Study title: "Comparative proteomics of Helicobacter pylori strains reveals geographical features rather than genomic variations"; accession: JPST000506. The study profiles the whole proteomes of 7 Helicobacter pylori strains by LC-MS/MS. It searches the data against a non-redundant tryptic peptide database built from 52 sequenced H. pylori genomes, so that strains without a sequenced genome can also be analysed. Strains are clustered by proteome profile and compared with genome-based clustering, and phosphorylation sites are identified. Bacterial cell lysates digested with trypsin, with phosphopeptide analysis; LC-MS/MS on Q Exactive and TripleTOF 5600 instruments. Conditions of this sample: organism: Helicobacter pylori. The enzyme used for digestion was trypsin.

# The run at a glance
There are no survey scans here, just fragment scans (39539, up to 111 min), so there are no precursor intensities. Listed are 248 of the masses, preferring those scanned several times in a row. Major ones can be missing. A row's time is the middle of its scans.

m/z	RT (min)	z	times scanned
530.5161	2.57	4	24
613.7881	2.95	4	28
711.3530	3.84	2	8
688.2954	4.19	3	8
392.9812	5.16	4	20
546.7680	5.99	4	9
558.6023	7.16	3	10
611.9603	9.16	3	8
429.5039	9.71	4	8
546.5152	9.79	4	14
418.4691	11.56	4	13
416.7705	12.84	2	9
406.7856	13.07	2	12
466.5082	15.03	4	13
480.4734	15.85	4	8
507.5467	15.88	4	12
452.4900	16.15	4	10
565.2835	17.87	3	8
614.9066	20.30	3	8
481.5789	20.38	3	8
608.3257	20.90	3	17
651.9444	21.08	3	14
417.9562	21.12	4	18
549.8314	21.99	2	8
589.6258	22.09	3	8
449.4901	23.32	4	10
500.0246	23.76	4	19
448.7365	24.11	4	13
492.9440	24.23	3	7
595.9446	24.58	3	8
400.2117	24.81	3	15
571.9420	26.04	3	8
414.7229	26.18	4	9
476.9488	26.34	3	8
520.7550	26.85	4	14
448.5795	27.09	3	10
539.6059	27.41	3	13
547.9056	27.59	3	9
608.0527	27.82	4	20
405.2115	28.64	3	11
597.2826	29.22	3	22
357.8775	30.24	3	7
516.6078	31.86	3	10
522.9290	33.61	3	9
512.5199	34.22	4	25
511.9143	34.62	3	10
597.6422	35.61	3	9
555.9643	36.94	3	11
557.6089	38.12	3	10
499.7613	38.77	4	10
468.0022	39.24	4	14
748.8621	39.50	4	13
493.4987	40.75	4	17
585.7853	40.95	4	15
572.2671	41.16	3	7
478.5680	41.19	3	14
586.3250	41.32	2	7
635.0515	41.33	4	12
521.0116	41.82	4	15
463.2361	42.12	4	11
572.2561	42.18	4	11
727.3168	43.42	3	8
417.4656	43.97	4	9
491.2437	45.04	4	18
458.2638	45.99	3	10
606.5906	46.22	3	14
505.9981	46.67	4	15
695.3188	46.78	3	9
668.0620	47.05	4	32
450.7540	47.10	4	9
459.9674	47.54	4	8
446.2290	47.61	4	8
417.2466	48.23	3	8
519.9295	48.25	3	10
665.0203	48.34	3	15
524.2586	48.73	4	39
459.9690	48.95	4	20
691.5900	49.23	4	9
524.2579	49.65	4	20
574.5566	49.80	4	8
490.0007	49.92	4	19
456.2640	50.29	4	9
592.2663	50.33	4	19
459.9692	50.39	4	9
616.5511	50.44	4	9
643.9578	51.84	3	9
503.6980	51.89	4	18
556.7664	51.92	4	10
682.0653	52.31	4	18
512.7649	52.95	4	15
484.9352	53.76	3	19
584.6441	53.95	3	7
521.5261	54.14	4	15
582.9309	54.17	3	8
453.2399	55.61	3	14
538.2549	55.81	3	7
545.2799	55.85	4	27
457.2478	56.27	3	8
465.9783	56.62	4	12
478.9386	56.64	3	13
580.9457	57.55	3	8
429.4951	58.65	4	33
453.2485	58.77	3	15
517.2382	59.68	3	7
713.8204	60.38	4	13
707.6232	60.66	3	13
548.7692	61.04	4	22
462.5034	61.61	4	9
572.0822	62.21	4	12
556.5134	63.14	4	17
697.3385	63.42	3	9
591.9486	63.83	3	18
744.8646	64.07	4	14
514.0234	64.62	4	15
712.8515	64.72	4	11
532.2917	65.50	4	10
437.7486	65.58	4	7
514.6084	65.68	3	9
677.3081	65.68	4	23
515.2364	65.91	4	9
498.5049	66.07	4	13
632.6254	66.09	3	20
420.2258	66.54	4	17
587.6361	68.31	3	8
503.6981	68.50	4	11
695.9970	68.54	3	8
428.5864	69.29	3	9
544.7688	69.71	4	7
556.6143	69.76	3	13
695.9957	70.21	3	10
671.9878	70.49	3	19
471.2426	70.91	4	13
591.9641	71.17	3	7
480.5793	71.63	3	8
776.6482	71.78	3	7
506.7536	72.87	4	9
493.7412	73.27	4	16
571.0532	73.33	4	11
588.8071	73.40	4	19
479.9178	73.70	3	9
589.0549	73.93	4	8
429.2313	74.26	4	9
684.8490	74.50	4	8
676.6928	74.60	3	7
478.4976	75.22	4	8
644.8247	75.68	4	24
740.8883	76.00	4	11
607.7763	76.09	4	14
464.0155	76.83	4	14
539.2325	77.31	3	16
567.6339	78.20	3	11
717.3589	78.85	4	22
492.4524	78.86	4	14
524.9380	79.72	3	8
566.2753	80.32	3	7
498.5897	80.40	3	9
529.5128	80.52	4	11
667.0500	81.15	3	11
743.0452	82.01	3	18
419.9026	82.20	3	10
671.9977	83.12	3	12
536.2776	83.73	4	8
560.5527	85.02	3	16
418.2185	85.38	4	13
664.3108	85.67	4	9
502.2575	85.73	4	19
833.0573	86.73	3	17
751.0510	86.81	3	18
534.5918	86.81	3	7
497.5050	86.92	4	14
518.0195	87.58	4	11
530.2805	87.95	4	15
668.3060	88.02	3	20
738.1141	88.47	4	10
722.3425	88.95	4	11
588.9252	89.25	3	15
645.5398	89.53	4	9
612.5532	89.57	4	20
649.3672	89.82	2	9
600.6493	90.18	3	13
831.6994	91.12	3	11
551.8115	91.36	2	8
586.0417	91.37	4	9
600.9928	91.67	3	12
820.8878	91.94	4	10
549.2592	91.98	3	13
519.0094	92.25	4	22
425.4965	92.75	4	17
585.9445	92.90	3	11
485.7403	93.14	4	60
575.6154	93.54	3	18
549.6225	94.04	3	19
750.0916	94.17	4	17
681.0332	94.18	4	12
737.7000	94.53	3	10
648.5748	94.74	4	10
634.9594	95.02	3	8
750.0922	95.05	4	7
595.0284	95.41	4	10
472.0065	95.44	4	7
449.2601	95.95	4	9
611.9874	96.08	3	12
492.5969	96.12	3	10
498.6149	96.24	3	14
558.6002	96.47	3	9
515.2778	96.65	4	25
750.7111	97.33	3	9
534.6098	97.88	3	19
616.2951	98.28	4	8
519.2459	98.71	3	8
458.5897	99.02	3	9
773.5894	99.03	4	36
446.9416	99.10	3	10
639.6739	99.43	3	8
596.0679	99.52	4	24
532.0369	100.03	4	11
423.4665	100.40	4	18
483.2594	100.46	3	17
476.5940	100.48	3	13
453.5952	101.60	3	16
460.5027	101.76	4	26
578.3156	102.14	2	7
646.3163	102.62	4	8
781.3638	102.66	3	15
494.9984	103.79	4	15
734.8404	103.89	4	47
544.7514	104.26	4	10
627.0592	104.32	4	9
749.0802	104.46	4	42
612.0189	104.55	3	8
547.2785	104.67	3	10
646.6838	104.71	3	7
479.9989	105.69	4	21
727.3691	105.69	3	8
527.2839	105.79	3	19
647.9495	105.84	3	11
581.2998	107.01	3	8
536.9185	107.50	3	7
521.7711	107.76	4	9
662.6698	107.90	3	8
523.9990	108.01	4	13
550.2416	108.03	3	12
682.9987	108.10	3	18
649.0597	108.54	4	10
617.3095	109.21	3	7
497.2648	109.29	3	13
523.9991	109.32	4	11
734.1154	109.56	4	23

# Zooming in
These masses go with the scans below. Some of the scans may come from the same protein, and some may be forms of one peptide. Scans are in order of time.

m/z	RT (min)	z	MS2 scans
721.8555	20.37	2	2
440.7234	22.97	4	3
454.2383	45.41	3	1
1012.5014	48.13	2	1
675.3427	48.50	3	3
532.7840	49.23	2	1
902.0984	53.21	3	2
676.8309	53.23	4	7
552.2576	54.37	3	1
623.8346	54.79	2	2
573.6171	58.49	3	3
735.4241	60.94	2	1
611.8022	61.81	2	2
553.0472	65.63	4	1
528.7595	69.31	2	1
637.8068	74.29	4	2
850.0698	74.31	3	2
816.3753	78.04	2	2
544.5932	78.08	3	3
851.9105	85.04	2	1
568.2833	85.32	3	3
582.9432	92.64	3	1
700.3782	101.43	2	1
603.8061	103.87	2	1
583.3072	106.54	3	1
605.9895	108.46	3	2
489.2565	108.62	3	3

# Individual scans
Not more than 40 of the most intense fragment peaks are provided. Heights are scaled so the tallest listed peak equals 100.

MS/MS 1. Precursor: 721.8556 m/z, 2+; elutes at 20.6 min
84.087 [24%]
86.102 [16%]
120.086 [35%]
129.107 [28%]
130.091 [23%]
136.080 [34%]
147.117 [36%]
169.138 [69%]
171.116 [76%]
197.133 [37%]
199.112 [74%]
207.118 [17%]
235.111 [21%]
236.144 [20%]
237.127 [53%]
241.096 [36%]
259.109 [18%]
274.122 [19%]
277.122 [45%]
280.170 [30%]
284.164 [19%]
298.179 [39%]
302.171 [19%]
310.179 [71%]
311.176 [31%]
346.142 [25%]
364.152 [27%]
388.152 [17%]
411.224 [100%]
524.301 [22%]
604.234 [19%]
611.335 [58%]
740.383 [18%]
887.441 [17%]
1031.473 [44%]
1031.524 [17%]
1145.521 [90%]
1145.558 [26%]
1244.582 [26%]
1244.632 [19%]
Ion assignments: y1 147.117, y2 310.179, y3 411.224, y4 524.301, y5 611.335, y6 740.383, y7 887.441, y9 1031.524, y10 1145.558, y11 1244.632, b2 199.112, b3 298.179, y1-NH3 130.091, b3-H2O 280.170, a2 171.116, PV-CO internal 169.138, PV internal 197.133, SF-CO internal 207.118, SF internal 235.111, NGS-H2O internal 241.096, NGS internal 259.109, FE internal 277.122, SIT-H2O internal 284.164, SIT internal 302.171, PVN internal 311.176, SFE-H2O internal 346.142, SFE internal 364.152
Best match: TPVNGSFESITYK (confidence 0.99)

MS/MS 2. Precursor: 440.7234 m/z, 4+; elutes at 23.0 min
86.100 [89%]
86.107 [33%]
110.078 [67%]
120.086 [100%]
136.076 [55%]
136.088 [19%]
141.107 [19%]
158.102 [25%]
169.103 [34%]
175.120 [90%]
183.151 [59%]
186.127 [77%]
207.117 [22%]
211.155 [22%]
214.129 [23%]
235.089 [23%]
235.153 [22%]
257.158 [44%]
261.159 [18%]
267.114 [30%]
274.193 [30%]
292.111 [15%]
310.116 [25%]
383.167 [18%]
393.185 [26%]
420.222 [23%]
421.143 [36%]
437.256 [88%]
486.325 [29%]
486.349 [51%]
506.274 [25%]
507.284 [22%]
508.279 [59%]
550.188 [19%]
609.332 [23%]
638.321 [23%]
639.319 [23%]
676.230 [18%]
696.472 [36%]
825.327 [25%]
Ion assignments: y1 175.120, y2 274.193, y3 437.256, y4 508.279, y5 609.332, b7(2+) 383.167, y2-NH3 257.158, y3-NH3 420.222, a2 186.127, GDH internal 310.116, Imm-Y 136.076
Best match: NVIEGDHEGSLTAYVR (confidence 0.90)

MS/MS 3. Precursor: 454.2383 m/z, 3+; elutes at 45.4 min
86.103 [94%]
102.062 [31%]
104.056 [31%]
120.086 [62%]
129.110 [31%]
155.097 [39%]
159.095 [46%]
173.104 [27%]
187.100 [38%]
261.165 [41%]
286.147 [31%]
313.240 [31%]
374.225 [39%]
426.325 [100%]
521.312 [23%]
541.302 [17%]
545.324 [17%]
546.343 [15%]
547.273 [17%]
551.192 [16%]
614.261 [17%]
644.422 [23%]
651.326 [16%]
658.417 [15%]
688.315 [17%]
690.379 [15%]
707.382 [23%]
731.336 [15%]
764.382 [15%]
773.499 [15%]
Ion assignments: no ion series assigned
Best match: unidentified

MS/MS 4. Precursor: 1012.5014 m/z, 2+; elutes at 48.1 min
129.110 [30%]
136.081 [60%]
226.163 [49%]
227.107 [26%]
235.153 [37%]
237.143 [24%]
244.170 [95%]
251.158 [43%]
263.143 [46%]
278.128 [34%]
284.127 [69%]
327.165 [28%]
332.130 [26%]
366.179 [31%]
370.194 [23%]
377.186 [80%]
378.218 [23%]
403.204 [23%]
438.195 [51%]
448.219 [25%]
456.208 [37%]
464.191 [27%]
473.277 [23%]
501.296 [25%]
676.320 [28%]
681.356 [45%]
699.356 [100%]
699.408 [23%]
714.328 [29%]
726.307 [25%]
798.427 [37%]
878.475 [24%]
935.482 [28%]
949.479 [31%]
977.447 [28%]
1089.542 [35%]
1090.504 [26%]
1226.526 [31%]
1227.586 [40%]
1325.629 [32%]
Ion assignments: y2 244.170, y5 473.277, y7 699.356, y8 798.427, y9 935.482, b2 263.143, b3 377.186, b4 448.219, b6 726.307, b9 1089.542, b11 1325.629, y7-H2O 681.356, a2 235.153, PEG internal 284.127, GATP internal 327.165, DLH internal 366.179, PEGAT internal 456.208, LHLH internal 501.296
Best match: VYNAYDLHLHVPEGATPK (confidence 0.99)

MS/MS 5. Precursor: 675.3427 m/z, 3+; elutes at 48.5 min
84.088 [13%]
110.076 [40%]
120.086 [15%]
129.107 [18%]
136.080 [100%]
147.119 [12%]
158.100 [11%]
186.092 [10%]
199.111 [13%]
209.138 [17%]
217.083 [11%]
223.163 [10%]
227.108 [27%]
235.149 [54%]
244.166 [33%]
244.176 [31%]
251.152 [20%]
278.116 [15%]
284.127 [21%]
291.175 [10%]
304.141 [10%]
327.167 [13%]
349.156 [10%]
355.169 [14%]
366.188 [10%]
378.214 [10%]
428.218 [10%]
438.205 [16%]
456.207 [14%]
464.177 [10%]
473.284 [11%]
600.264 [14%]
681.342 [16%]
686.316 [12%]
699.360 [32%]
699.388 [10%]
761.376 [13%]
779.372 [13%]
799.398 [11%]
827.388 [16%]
The same neutral mass as scan 4, in a different charge state and at about the same time. The peaks in common include scan 4's y2, y5 and y7.
Ion assignments: y2 244.166, y5 473.284, y7 699.360, y7-H2O 681.342, a2 235.149
Best match: VYNAYDLHLHVPEGATPK (confidence 0.60); alternatively anything else (confidence 0.40)

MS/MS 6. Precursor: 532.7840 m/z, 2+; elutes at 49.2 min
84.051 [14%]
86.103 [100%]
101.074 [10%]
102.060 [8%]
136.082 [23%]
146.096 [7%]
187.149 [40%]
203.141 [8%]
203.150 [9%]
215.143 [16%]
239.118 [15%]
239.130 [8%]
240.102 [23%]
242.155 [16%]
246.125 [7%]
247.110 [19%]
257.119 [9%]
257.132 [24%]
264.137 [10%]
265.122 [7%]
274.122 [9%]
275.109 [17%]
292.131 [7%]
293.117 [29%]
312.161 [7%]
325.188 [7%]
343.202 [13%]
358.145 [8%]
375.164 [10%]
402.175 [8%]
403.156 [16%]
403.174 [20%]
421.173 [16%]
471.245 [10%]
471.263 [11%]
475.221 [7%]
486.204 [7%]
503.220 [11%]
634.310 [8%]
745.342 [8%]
Ion assignments: y2 203.141, b2 215.143, b3 343.202, b4 471.263, b5 634.310, b3-H2O 325.188, b6-H2O 745.342, a2 187.149, Imm-Q 101.074
Best match: TLQQYEVIA (confidence 0.99)

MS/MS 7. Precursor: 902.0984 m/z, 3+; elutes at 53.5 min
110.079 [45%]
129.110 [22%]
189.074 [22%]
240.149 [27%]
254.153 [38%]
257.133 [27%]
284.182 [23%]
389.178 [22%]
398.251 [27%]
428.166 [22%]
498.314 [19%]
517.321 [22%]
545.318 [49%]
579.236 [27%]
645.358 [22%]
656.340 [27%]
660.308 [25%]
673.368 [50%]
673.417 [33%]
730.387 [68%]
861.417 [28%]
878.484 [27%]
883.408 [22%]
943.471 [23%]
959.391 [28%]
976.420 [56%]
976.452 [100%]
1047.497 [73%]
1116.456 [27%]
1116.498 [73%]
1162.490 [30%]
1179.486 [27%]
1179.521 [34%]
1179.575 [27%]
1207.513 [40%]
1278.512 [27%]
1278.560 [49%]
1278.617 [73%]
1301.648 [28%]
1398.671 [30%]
Ion assignments: y2 284.182, y4 498.314, y9 943.471, y13 1301.648, y14 1398.671, b3 398.251, b4 545.318, b5 673.368, b6 730.387, b7 861.417, b8 976.452, b9 1047.497, b10 1207.513, b5-NH3 656.340, b8-NH3 959.391, a1 129.110, a4 517.321, a10 1179.521
Best match: RQIFQGMDAC(+57.02)VPVGTTGESATLTHK (confidence 0.99)

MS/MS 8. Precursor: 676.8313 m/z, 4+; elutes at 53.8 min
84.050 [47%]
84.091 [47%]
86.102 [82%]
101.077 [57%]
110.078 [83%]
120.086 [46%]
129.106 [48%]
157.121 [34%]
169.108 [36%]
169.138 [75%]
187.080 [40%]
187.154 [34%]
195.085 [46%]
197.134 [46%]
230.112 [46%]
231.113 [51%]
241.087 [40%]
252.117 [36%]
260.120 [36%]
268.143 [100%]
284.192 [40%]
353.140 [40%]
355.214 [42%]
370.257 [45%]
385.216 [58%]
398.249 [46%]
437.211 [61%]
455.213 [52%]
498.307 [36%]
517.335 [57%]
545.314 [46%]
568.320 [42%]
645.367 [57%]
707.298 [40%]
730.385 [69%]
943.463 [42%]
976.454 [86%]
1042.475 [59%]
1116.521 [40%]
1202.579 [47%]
Same neutral mass as scan 7, in a different charge state and at about the same time. Recurring here: that scan's b3, b4, b6, b8, y4 and y9.
Ion assignments: y3 385.216, y4 498.307, y9 943.463, y12 1202.579, b3 398.249, b4 545.314, b6 730.385, b8 976.454, b2-NH3 268.143, a3 370.257, GTT internal 260.120
Best match: RQIFQGMDAC(+57.02)VPVGTTGESATLTHK (confidence 0.90)

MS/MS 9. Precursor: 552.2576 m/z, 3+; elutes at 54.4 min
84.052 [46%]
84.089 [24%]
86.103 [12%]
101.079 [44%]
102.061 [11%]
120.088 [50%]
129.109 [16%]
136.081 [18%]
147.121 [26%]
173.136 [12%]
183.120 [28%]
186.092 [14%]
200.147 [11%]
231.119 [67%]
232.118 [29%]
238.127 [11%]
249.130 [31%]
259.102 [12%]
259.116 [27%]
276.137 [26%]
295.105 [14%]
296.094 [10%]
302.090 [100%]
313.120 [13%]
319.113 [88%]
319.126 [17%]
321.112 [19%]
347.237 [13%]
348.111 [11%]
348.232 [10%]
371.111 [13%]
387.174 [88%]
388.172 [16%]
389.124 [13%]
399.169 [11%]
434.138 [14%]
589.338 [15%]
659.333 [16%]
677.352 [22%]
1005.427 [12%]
Ion assignments: no ion series assigned
Best match: unassigned

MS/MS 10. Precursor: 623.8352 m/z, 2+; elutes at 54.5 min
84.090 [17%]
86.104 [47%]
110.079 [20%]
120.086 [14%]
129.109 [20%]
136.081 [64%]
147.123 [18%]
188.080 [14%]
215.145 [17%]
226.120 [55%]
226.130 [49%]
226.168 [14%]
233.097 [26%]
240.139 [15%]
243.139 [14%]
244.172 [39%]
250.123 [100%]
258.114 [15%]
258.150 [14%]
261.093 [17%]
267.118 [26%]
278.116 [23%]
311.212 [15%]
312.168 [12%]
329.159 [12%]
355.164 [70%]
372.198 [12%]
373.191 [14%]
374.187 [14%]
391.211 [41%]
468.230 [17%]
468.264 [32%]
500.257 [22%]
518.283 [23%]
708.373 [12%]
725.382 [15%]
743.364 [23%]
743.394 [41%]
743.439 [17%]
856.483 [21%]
Ion assignments: y4 518.283, y6 743.394, y6(2+) 372.198, y7 856.483, b2 278.116, y2-H2O 258.150, y6-H2O 725.382, b2-NH3 261.093, b3-H2O 373.191, a2 250.123, PQE internal 355.164
Best match: NYLIPQELEK (confidence 0.90)

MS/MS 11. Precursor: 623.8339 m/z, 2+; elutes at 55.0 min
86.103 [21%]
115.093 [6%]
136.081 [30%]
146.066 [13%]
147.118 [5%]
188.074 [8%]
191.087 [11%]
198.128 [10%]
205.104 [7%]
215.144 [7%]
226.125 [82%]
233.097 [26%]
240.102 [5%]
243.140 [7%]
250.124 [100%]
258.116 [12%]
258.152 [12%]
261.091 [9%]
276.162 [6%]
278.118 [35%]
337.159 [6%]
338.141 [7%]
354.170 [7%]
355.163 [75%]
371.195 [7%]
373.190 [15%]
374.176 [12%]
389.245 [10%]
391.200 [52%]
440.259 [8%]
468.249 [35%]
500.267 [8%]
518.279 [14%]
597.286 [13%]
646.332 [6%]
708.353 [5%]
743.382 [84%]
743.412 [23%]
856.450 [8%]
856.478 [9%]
The same precursor as scan 10. Recurring here: that scan's b2, y4, y6 and y7.
Ion assignments: y1 147.118, y2 276.162, y3 389.245, y4 518.279, y5 646.332, y6 743.382, y7 856.478, b2 278.118, b3 391.200, y2-H2O 258.152, y4-H2O 500.267, b2-NH3 261.091, b3-H2O 373.190, b3-NH3 374.176, a2 250.124, EL-CO internal 215.144, EL internal 243.140, PQE internal 355.163, QEL internal 371.195, IPQE internal 468.249, PQELE internal 597.286
Best match: NYLIPQELEK (confidence 0.99)

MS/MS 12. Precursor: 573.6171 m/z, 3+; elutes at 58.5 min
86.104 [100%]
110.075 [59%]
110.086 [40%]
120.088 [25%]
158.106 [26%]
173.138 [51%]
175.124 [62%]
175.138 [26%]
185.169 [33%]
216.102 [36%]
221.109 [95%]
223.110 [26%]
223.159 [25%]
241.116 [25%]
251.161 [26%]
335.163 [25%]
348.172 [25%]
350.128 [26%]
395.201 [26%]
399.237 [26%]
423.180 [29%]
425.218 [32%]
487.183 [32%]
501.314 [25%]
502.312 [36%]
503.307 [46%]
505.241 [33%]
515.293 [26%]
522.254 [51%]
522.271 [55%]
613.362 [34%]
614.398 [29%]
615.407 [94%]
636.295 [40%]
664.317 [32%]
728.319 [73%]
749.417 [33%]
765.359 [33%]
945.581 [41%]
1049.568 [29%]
Ion assignments: y1 175.124, y3 425.218, y4 522.271, y5 636.295, y6 765.359, b3 350.128, b4 487.183, b7 728.319, y4-NH3 505.241, b4-CH4SO 423.180
Best match: MAM(+15.99)HLAGLIENPSYR (confidence 0.55); alternatively M(+15.99)AMHLAGLIENPSYR (confidence 0.40)
The peaks do not settle the modification site.

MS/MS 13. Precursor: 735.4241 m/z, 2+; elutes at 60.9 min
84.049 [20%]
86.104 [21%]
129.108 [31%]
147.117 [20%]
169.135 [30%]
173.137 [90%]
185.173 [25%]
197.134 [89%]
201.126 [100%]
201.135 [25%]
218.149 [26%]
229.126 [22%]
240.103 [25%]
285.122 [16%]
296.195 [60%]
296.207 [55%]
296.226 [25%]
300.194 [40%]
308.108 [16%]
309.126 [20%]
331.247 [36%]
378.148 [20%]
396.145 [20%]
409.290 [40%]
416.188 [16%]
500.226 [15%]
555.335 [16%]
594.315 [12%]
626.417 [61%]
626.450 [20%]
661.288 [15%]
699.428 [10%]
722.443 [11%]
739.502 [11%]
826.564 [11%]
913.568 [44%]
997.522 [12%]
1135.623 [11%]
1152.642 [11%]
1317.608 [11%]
Ion assignments: no ion series assigned
Best match: no confident match

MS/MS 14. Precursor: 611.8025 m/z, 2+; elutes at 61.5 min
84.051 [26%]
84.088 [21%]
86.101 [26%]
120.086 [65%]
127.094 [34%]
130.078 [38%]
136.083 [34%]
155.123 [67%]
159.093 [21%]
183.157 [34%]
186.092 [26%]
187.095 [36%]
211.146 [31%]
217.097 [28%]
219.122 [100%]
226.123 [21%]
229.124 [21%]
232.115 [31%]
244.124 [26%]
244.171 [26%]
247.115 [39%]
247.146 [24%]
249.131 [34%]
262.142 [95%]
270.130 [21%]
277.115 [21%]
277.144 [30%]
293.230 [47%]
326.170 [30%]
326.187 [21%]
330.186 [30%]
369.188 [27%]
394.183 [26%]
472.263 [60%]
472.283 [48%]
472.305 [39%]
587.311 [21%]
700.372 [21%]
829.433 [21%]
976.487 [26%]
Ion assignments: y2 262.142, y4 472.283, y5 587.311, y7 829.433, y8 976.487, b2 247.115, b3 394.183, y2-H2O 244.124, b3-CH4SO 330.186, a2 219.122, IDP internal 326.170
Best match: M(+15.99)VFEIDPIDK (confidence 0.99)

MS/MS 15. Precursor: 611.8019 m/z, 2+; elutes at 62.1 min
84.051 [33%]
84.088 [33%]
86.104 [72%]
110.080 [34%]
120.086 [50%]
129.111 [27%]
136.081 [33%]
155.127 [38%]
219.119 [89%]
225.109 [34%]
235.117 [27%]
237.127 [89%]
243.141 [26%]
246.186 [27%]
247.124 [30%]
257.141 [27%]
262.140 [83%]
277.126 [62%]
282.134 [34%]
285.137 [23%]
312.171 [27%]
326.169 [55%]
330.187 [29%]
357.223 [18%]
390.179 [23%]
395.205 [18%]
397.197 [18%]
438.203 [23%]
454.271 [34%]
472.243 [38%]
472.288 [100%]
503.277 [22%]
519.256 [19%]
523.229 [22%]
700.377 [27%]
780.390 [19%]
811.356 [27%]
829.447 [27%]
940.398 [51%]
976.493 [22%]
Same precursor as scan 14. The peaks in common include scan 14's y2, y4, y7 and y8.
Ion assignments: y2 262.140, y4 472.288, y6 700.377, y7 829.447, y8 976.493, b4 523.229, y3-H2O 357.223, y4-H2O 454.271, b3-CH4SO 330.187, a2 219.119, IDP internal 326.169
Best match: M(+15.99)VFEIDPIDK (confidence 0.99)

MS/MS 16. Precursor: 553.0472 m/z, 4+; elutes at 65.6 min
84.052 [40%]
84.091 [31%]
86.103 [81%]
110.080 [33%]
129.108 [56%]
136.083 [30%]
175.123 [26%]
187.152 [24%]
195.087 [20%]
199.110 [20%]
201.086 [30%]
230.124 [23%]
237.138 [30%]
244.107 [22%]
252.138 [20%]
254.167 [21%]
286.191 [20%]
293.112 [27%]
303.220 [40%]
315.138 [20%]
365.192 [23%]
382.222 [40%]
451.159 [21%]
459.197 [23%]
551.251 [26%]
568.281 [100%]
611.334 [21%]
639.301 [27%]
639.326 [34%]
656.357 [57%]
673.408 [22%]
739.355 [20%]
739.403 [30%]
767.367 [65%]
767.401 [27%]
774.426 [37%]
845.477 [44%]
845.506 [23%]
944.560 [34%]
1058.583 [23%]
Ion assignments: y1 175.123, y2 303.220, y5 673.408, y6 774.426, y7 845.477, y8 944.560, y9 1058.583, b2 254.167, b3 382.222, b5 568.281, b6 639.326, b7 767.367, y2-NH3 286.191, y5-NH3 656.357, b2-NH3 237.138, b3-NH3 365.192, b5-NH3 551.251, a6 611.334, AE internal 201.086, QAD internal 315.138
Best match: RPQADAQLAAENVATQLEKR (confidence 0.99)

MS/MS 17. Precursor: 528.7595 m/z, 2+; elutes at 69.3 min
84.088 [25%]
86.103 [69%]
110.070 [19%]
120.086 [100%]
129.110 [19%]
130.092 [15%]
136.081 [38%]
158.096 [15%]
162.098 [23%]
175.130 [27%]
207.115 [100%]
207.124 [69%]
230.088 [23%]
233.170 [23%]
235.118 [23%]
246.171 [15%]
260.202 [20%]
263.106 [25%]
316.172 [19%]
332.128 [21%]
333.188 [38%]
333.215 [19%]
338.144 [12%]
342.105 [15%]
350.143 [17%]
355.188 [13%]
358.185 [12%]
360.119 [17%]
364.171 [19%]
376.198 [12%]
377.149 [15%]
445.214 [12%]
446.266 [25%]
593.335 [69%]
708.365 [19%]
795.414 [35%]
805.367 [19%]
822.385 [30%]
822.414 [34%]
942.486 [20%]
Ion assignments: y3 333.188, y4 446.266, y5 593.335, y6 708.365, y7 822.414, y1-NH3 158.096, y3-NH3 316.172, y7-NH3 805.367, b3-NH3 332.128, a2 207.115, FND internal 377.149, Imm-R 129.110
Best match: SFNDFLSAR (confidence 0.99)

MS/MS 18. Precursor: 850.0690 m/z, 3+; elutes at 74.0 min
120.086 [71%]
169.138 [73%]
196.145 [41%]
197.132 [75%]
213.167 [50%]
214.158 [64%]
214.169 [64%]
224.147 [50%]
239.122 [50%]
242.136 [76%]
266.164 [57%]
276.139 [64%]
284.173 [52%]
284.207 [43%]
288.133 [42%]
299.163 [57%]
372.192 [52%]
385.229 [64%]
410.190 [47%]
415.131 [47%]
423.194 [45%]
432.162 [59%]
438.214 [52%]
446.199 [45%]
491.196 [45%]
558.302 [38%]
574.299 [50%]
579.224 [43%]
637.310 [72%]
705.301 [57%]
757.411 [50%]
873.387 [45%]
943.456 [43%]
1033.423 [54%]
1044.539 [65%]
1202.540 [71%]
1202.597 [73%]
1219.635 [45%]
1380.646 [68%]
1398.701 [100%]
Compared with scan 7, this peptide measures about 156.09 Da lighter. Shared peaks include scan 7's y9 and y14. Moved by the same mass: scan 7's b6 to 574.299 (b5 here).
Ion assignments: y2 284.173, y3 385.229, y7 757.411, y9 943.456, y10 1044.539, y12 1202.597, y14 1398.701, b5 574.299, y2-H2O 266.164, b2-H2O 224.147, b3-NH3 372.192, b8-H2O 873.387, b9-H2O 1033.423, a2 214.158
Best match: QIFQGMDAC(+57.02)VPVGTTGESATLTHK (confidence 0.90)

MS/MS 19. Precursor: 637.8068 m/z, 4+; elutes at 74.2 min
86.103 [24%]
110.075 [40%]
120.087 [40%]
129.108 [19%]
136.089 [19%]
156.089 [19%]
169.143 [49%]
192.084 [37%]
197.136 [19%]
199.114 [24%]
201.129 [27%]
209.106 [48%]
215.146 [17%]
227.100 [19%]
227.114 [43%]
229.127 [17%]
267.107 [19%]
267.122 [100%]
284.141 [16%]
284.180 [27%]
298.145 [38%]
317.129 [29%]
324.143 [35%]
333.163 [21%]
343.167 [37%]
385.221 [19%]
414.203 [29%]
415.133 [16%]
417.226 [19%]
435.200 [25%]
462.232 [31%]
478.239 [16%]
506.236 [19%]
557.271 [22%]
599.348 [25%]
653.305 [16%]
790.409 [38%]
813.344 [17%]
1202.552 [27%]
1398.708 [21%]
The same neutral mass as scan 18, in a different charge state and at about the same time. Shared peaks include scan 18's y2, y3 and y14.
Ion assignments: y2 284.180, y3 385.221, y5 599.348, y14 1398.708, b5-NH3 557.271
Best match: QIFQGMDAC(+57.02)VPVGTTGESATLTHK (confidence 0.60); alternatively anything else (confidence 0.40)

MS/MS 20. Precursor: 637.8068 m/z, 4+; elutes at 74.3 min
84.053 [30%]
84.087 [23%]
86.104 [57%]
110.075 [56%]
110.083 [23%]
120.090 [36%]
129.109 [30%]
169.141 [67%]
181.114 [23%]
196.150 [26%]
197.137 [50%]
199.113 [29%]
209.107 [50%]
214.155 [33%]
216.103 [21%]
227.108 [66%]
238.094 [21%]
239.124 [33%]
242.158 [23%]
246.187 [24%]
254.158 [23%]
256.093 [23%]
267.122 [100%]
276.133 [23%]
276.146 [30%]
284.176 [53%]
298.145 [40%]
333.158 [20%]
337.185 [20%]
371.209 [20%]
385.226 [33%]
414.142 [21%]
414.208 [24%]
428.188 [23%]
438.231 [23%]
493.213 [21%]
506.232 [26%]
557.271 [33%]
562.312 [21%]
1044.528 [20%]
The same neutral mass as scan 18, in a different charge state and at about the same time. The peaks in common include scan 18's y2, y3 and y10.
Ion assignments: y2 284.176, y3 385.226, y10 1044.528, b2 242.158, b3-H2O 371.209, b5-NH3 557.271, a2 214.155
Best match: QIFQGMDAC(+57.02)VPVGTTGESATLTHK (confidence 0.60); alternatively anything else (confidence 0.40)

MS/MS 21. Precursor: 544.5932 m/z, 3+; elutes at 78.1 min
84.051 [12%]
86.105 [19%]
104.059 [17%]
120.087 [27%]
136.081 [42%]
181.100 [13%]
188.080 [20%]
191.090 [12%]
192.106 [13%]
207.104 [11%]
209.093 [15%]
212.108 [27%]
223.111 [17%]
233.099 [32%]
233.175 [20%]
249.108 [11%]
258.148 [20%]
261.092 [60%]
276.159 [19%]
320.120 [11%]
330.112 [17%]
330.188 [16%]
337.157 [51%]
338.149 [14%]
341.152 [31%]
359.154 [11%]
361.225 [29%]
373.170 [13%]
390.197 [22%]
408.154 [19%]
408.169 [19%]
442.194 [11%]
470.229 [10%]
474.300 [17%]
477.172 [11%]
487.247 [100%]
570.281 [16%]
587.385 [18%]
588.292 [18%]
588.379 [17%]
Ion assignments: y2 276.159, y3 390.197, y4 487.247, y5 588.292, b2 261.092, b3 408.154, y2-H2O 258.148, y3-NH3 373.170, y4-NH3 470.229, y5-H2O 570.281, a2 233.099, TPNE internal 442.194
Best match: MEFISVSSYTPNEK (confidence 0.90)

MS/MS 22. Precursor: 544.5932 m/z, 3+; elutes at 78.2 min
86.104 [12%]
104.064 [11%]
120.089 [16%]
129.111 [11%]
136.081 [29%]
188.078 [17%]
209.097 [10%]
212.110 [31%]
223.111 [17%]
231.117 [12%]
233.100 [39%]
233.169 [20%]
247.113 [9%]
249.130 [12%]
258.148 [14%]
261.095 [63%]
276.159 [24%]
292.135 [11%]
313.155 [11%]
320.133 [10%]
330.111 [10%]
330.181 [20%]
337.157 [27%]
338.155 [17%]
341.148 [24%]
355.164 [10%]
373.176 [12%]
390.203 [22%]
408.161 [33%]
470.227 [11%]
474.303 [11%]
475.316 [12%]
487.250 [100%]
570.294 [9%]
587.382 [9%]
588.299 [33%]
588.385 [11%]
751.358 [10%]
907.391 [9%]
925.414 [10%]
Same precursor as scan 21 and at about the same time. The peaks in common include that scan's b2, b3, y2, y3, y4 and y5.
Ion assignments: y2 276.159, y3 390.203, y4 487.250, y5 588.299, y6 751.358, y8 925.414, b2 261.095, b3 408.161, y2-H2O 258.148, y3-NH3 373.176, y4-NH3 470.227, y5-H2O 570.294, y8-H2O 907.391, a2 233.100, TPN internal 313.155, PNE internal 341.148
Best match: MEFISVSSYTPNEK (confidence 0.99)

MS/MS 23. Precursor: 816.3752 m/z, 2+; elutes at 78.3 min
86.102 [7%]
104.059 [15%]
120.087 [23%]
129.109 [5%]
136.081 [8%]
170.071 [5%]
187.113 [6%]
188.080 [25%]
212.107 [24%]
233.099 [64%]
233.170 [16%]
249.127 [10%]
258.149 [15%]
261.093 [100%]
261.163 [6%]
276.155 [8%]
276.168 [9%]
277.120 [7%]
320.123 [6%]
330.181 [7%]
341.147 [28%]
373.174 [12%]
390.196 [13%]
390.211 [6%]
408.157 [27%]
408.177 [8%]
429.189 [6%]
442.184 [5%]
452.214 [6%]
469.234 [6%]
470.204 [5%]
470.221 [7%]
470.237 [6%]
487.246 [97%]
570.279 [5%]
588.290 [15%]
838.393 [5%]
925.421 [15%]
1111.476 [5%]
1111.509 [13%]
Same neutral mass as scan 21, in a different charge state and at about the same time. Recurring here: scan 21's b2, b3, y2, y3, y4 and y5.
Ion assignments: y2 276.155, y3 390.196, y4 487.246, y5 588.290, y7 838.393, y8 925.421, y10 1111.509, b2 261.093, b3 408.157, y2-H2O 258.149, y3-NH3 373.174, y4-H2O 469.234, y4-NH3 470.221, y5-H2O 570.279, a2 233.099, FI internal 261.163, EF internal 277.120, PNE internal 341.147, TPNE internal 442.184
Best match: MEFISVSSYTPNEK (confidence 0.99)

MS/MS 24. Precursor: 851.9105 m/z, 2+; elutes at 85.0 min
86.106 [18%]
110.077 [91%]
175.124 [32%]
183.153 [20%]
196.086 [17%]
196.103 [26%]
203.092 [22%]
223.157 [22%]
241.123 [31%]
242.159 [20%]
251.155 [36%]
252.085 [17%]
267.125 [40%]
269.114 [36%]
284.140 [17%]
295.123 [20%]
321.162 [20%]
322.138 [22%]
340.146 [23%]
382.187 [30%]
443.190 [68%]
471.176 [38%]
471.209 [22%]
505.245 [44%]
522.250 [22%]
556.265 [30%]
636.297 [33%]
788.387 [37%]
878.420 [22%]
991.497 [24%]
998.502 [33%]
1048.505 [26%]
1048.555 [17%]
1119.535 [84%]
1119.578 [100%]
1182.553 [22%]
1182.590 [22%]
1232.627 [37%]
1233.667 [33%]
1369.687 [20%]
Ion assignments: y1 175.124, y4 522.250, y5 636.297, y7 878.420, y8 991.497, y9 1048.555, y10 1119.578, y11 1232.627, y12 1369.687, b2 203.092, b4 471.176, y2-NH3 321.162, y4-NH3 505.245, MHL internal 382.187
Best match: MAMHLAGLIENPSYR (confidence 0.99)

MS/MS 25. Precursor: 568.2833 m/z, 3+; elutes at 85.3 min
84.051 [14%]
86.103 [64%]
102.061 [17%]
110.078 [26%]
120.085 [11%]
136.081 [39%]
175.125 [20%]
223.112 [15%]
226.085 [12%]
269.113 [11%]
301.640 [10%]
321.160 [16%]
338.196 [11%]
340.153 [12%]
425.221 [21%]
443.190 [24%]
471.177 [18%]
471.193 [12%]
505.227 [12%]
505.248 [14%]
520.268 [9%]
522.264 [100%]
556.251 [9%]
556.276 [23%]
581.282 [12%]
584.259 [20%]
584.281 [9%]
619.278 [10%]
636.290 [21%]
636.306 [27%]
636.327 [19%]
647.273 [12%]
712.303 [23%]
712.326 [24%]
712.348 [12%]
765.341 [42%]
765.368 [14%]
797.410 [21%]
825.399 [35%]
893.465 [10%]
Same neutral mass as scan 24, at another charge and at about the same time. Recurring here: scan 24's b4, y1 and y5.
Ion assignments: y1 175.125, y2 338.196, y3 425.221, y4 522.264, y5 636.306, y6 765.341, b4 471.177, b5 584.259, b7 712.326, b8 825.399, y2-NH3 321.160, y4-NH3 505.248, y5-NH3 619.278, a4 443.190, a5 556.276, a8 797.410
Best match: MAMHLAGLIENPSYR (confidence 0.99)

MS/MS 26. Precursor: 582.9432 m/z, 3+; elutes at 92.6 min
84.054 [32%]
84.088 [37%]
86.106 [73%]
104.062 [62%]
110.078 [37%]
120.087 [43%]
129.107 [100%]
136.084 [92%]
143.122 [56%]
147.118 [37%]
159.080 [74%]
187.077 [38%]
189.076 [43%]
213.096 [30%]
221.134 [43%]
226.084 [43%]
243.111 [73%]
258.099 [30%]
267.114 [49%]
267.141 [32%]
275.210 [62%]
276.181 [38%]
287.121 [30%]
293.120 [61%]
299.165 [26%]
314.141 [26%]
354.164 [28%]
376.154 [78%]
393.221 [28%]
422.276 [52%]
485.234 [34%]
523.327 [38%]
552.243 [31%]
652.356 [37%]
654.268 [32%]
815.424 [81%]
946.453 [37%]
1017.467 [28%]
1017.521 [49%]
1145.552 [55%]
Ion assignments: y1 147.118, y2 275.210, y3 422.276, y4 523.327, y5 652.356, y6 815.424, y7 946.453, y8 1017.521, y9 1145.552, b2 187.077, a2 159.080
Best match: DAMGLNQAMYETFKK (confidence 0.99)

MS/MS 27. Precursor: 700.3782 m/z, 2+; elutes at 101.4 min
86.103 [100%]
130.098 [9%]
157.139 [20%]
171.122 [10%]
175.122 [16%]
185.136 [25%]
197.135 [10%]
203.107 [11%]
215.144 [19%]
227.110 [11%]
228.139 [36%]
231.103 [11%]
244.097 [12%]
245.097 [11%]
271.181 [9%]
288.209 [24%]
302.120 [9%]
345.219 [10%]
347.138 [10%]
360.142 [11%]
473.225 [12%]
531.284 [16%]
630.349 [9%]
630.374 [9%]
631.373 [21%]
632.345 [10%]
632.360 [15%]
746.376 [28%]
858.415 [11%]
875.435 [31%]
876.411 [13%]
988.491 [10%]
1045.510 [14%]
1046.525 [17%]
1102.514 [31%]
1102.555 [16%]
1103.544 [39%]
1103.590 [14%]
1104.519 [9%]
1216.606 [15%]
Ion assignments: y1 175.122, y2 288.209, y5 631.373, y6 746.376, y7 875.435, y8 988.491, y9 1045.510, y10 1102.555, b2 185.136, y2-NH3 271.181, y7-NH3 858.415, a2 157.139, LGG internal 228.139, y9 M+1 1046.525
Best match: IALGGLEDVN(+0.98)ELR (confidence 0.65); alternatively anything else (confidence 0.35)

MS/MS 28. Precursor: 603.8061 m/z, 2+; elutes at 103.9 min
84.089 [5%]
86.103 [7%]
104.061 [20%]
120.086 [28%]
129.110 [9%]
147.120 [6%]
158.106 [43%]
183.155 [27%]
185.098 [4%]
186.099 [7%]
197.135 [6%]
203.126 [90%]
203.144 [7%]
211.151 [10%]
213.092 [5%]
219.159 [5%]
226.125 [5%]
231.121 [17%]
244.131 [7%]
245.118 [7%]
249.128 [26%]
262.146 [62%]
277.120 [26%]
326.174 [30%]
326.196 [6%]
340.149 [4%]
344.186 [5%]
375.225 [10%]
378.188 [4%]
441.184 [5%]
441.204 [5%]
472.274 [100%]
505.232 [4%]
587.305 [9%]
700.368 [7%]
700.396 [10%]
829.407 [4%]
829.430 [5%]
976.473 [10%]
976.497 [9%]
Against scan 15, the neutral mass is about 15.99 Da lighter. The peaks in common include that scan's y2, y7 and y8.
Ion assignments: y2 262.146, y3 375.225, y4 472.274, y5 587.305, y6 700.396, y7 829.430, y8 976.497, b2 231.121, b3 378.188, y2-H2O 244.131, y2-NH3 245.118, a2 203.126, DP internal 213.092, FE-CO internal 249.128, FE internal 277.120, IDP internal 326.174, DPID internal 441.204, FEID internal 505.232
Best match: MVFEIDPIDK (confidence 0.99)

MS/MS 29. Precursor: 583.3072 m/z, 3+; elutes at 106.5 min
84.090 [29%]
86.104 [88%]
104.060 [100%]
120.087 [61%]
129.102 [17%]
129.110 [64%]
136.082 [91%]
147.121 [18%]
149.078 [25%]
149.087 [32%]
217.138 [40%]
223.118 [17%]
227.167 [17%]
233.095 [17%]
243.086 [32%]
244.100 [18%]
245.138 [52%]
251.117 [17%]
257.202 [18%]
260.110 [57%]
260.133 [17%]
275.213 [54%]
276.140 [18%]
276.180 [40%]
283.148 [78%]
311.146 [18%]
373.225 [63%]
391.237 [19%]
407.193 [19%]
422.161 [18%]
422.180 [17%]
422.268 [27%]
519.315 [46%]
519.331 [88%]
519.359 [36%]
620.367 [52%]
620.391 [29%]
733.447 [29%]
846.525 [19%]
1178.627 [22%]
Ion assignments: y2 275.213, y3 422.268, y4 519.331, y5 620.367, y6 733.447, y7 846.525, y11 1178.627, b2 260.110, y1-H2O 129.102, b2-NH3 243.086
Best match: MQFYSSSALITPFKK (confidence 0.99)

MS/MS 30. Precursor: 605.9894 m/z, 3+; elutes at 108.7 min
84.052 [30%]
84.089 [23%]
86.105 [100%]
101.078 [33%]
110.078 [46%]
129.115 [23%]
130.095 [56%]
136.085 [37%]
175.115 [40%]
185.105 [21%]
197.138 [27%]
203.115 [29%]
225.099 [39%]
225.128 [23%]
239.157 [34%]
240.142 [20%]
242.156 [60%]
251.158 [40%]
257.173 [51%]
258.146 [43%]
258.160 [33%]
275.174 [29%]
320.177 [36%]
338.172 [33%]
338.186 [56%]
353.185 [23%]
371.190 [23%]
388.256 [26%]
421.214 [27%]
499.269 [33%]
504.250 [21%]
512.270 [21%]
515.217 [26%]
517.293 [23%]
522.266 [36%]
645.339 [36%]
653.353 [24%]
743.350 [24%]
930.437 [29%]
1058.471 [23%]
Ion assignments: y2 275.174, y3 388.256, y4 517.293, y5 645.339, b6 653.353, b8 930.437, y2-NH3 258.146, y4-H2O 499.269, b5-H2O 522.266, LQE internal 371.190
Best match: TTLSHLYNQLQEIQK (confidence 0.90)

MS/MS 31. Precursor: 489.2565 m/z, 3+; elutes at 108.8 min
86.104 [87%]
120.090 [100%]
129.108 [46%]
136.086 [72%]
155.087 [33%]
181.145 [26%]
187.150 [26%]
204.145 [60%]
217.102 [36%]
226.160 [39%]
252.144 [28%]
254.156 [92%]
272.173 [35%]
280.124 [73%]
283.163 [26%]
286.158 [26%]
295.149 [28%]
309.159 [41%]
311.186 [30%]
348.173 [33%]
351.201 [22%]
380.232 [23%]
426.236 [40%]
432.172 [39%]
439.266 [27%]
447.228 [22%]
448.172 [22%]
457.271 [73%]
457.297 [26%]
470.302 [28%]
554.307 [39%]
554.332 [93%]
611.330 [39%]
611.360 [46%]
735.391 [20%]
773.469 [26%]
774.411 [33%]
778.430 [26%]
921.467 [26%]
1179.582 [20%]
Ion assignments: y5 457.271, y6 554.332, y7 611.360, y8 774.411, y9 921.467, b3-H2O 254.156, GPPG internal 309.159, PPGV internal 351.201
Best match: GTILC(+57.02)FYGPPGVGK (confidence 0.90)

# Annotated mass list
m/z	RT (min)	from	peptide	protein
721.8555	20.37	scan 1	TPVNGSFESITYK	Polyisoprenoid-binding protein (A0A0L0QDQ7)
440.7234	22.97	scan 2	NVIEGDHEGSLTAYVR	Polyisoprenoid-binding protein (A0A0L0QDQ7)
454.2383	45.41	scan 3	not assigned	-
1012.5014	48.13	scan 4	VYNAYDLHLHVPEGATPK	lon
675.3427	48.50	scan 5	VYNAYDLHLHVPEGATPK (uncertain)	lon, if the peptide is right
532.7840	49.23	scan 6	TLQQYEVIA	dapA
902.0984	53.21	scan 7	RQIFQGMDAC(+57.02)VPVGTTGESATLTHK	dapA
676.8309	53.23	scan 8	RQIFQGMDAC(+57.02)VPVGTTGESATLTHK	dapA
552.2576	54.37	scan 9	not assigned	-
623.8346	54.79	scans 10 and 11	NYLIPQELEK	lon
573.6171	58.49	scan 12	MAM(+15.99)HLAGLIENPSYR (site uncertain)	dapA
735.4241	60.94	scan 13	not assigned	-
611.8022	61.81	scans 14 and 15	M(+15.99)VFEIDPIDK	a variant or close relative of lon
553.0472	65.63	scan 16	RPQADAQLAAENVATQLEKR	rpsC
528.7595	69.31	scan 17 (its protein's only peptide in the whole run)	SFNDFLSAR	EI24 domain-containing protein (A0AAE7TS55) (rests on one peptide)
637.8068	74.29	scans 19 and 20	QIFQGMDAC(+57.02)VPVGTTGESATLTHK (uncertain)	dapA, if the peptide is right
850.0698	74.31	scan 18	QIFQGMDAC(+57.02)VPVGTTGESATLTHK	dapA
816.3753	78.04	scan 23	MEFISVSSYTPNEK	lon
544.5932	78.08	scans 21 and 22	MEFISVSSYTPNEK	lon
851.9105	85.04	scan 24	MAMHLAGLIENPSYR	dapA
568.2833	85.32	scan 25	MAMHLAGLIENPSYR	dapA
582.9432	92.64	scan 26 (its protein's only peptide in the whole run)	DAMGLNQAMYETFKK	Alpha/beta hydrolase (A0AB37V2P7) (rests on one peptide)
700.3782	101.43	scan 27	IALGGLEDVN(+0.98)ELR (uncertain)	lon, if the peptide is right
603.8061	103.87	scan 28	MVFEIDPIDK	a variant or close relative of lon
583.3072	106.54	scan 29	MQFYSSSALITPFKK	a variant or close relative of dapA
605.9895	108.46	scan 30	TTLSHLYNQLQEIQK	Helix-turn-helix domain-containing protein (A0AB74KKF0)
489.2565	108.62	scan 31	GTILC(+57.02)FYGPPGVGK	lon

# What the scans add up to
- Scans 1 and 2: 2 peptides of Polyisoprenoid-binding protein (F7218_01010, A0A0L0QDQ7). These scans cover residues 38-50 and 104-119 of its 184 residues.
- Scans 4, 10, 11, 14, 15, 21, 22, 23, 28 and 31: 5 peptides of Lon protease (lon, P55995) or of its close relatives. Scans 5 and 27 may belong here too.
- Scans 6, 7, 8, 12, 18, 24, 25 and 29: 5 peptides of 4-hydroxy-tetrahydrodipicolinate synthase (dapA, A0A7K1NYU9) or of its close relatives. Scans 19 and 20 may belong here too.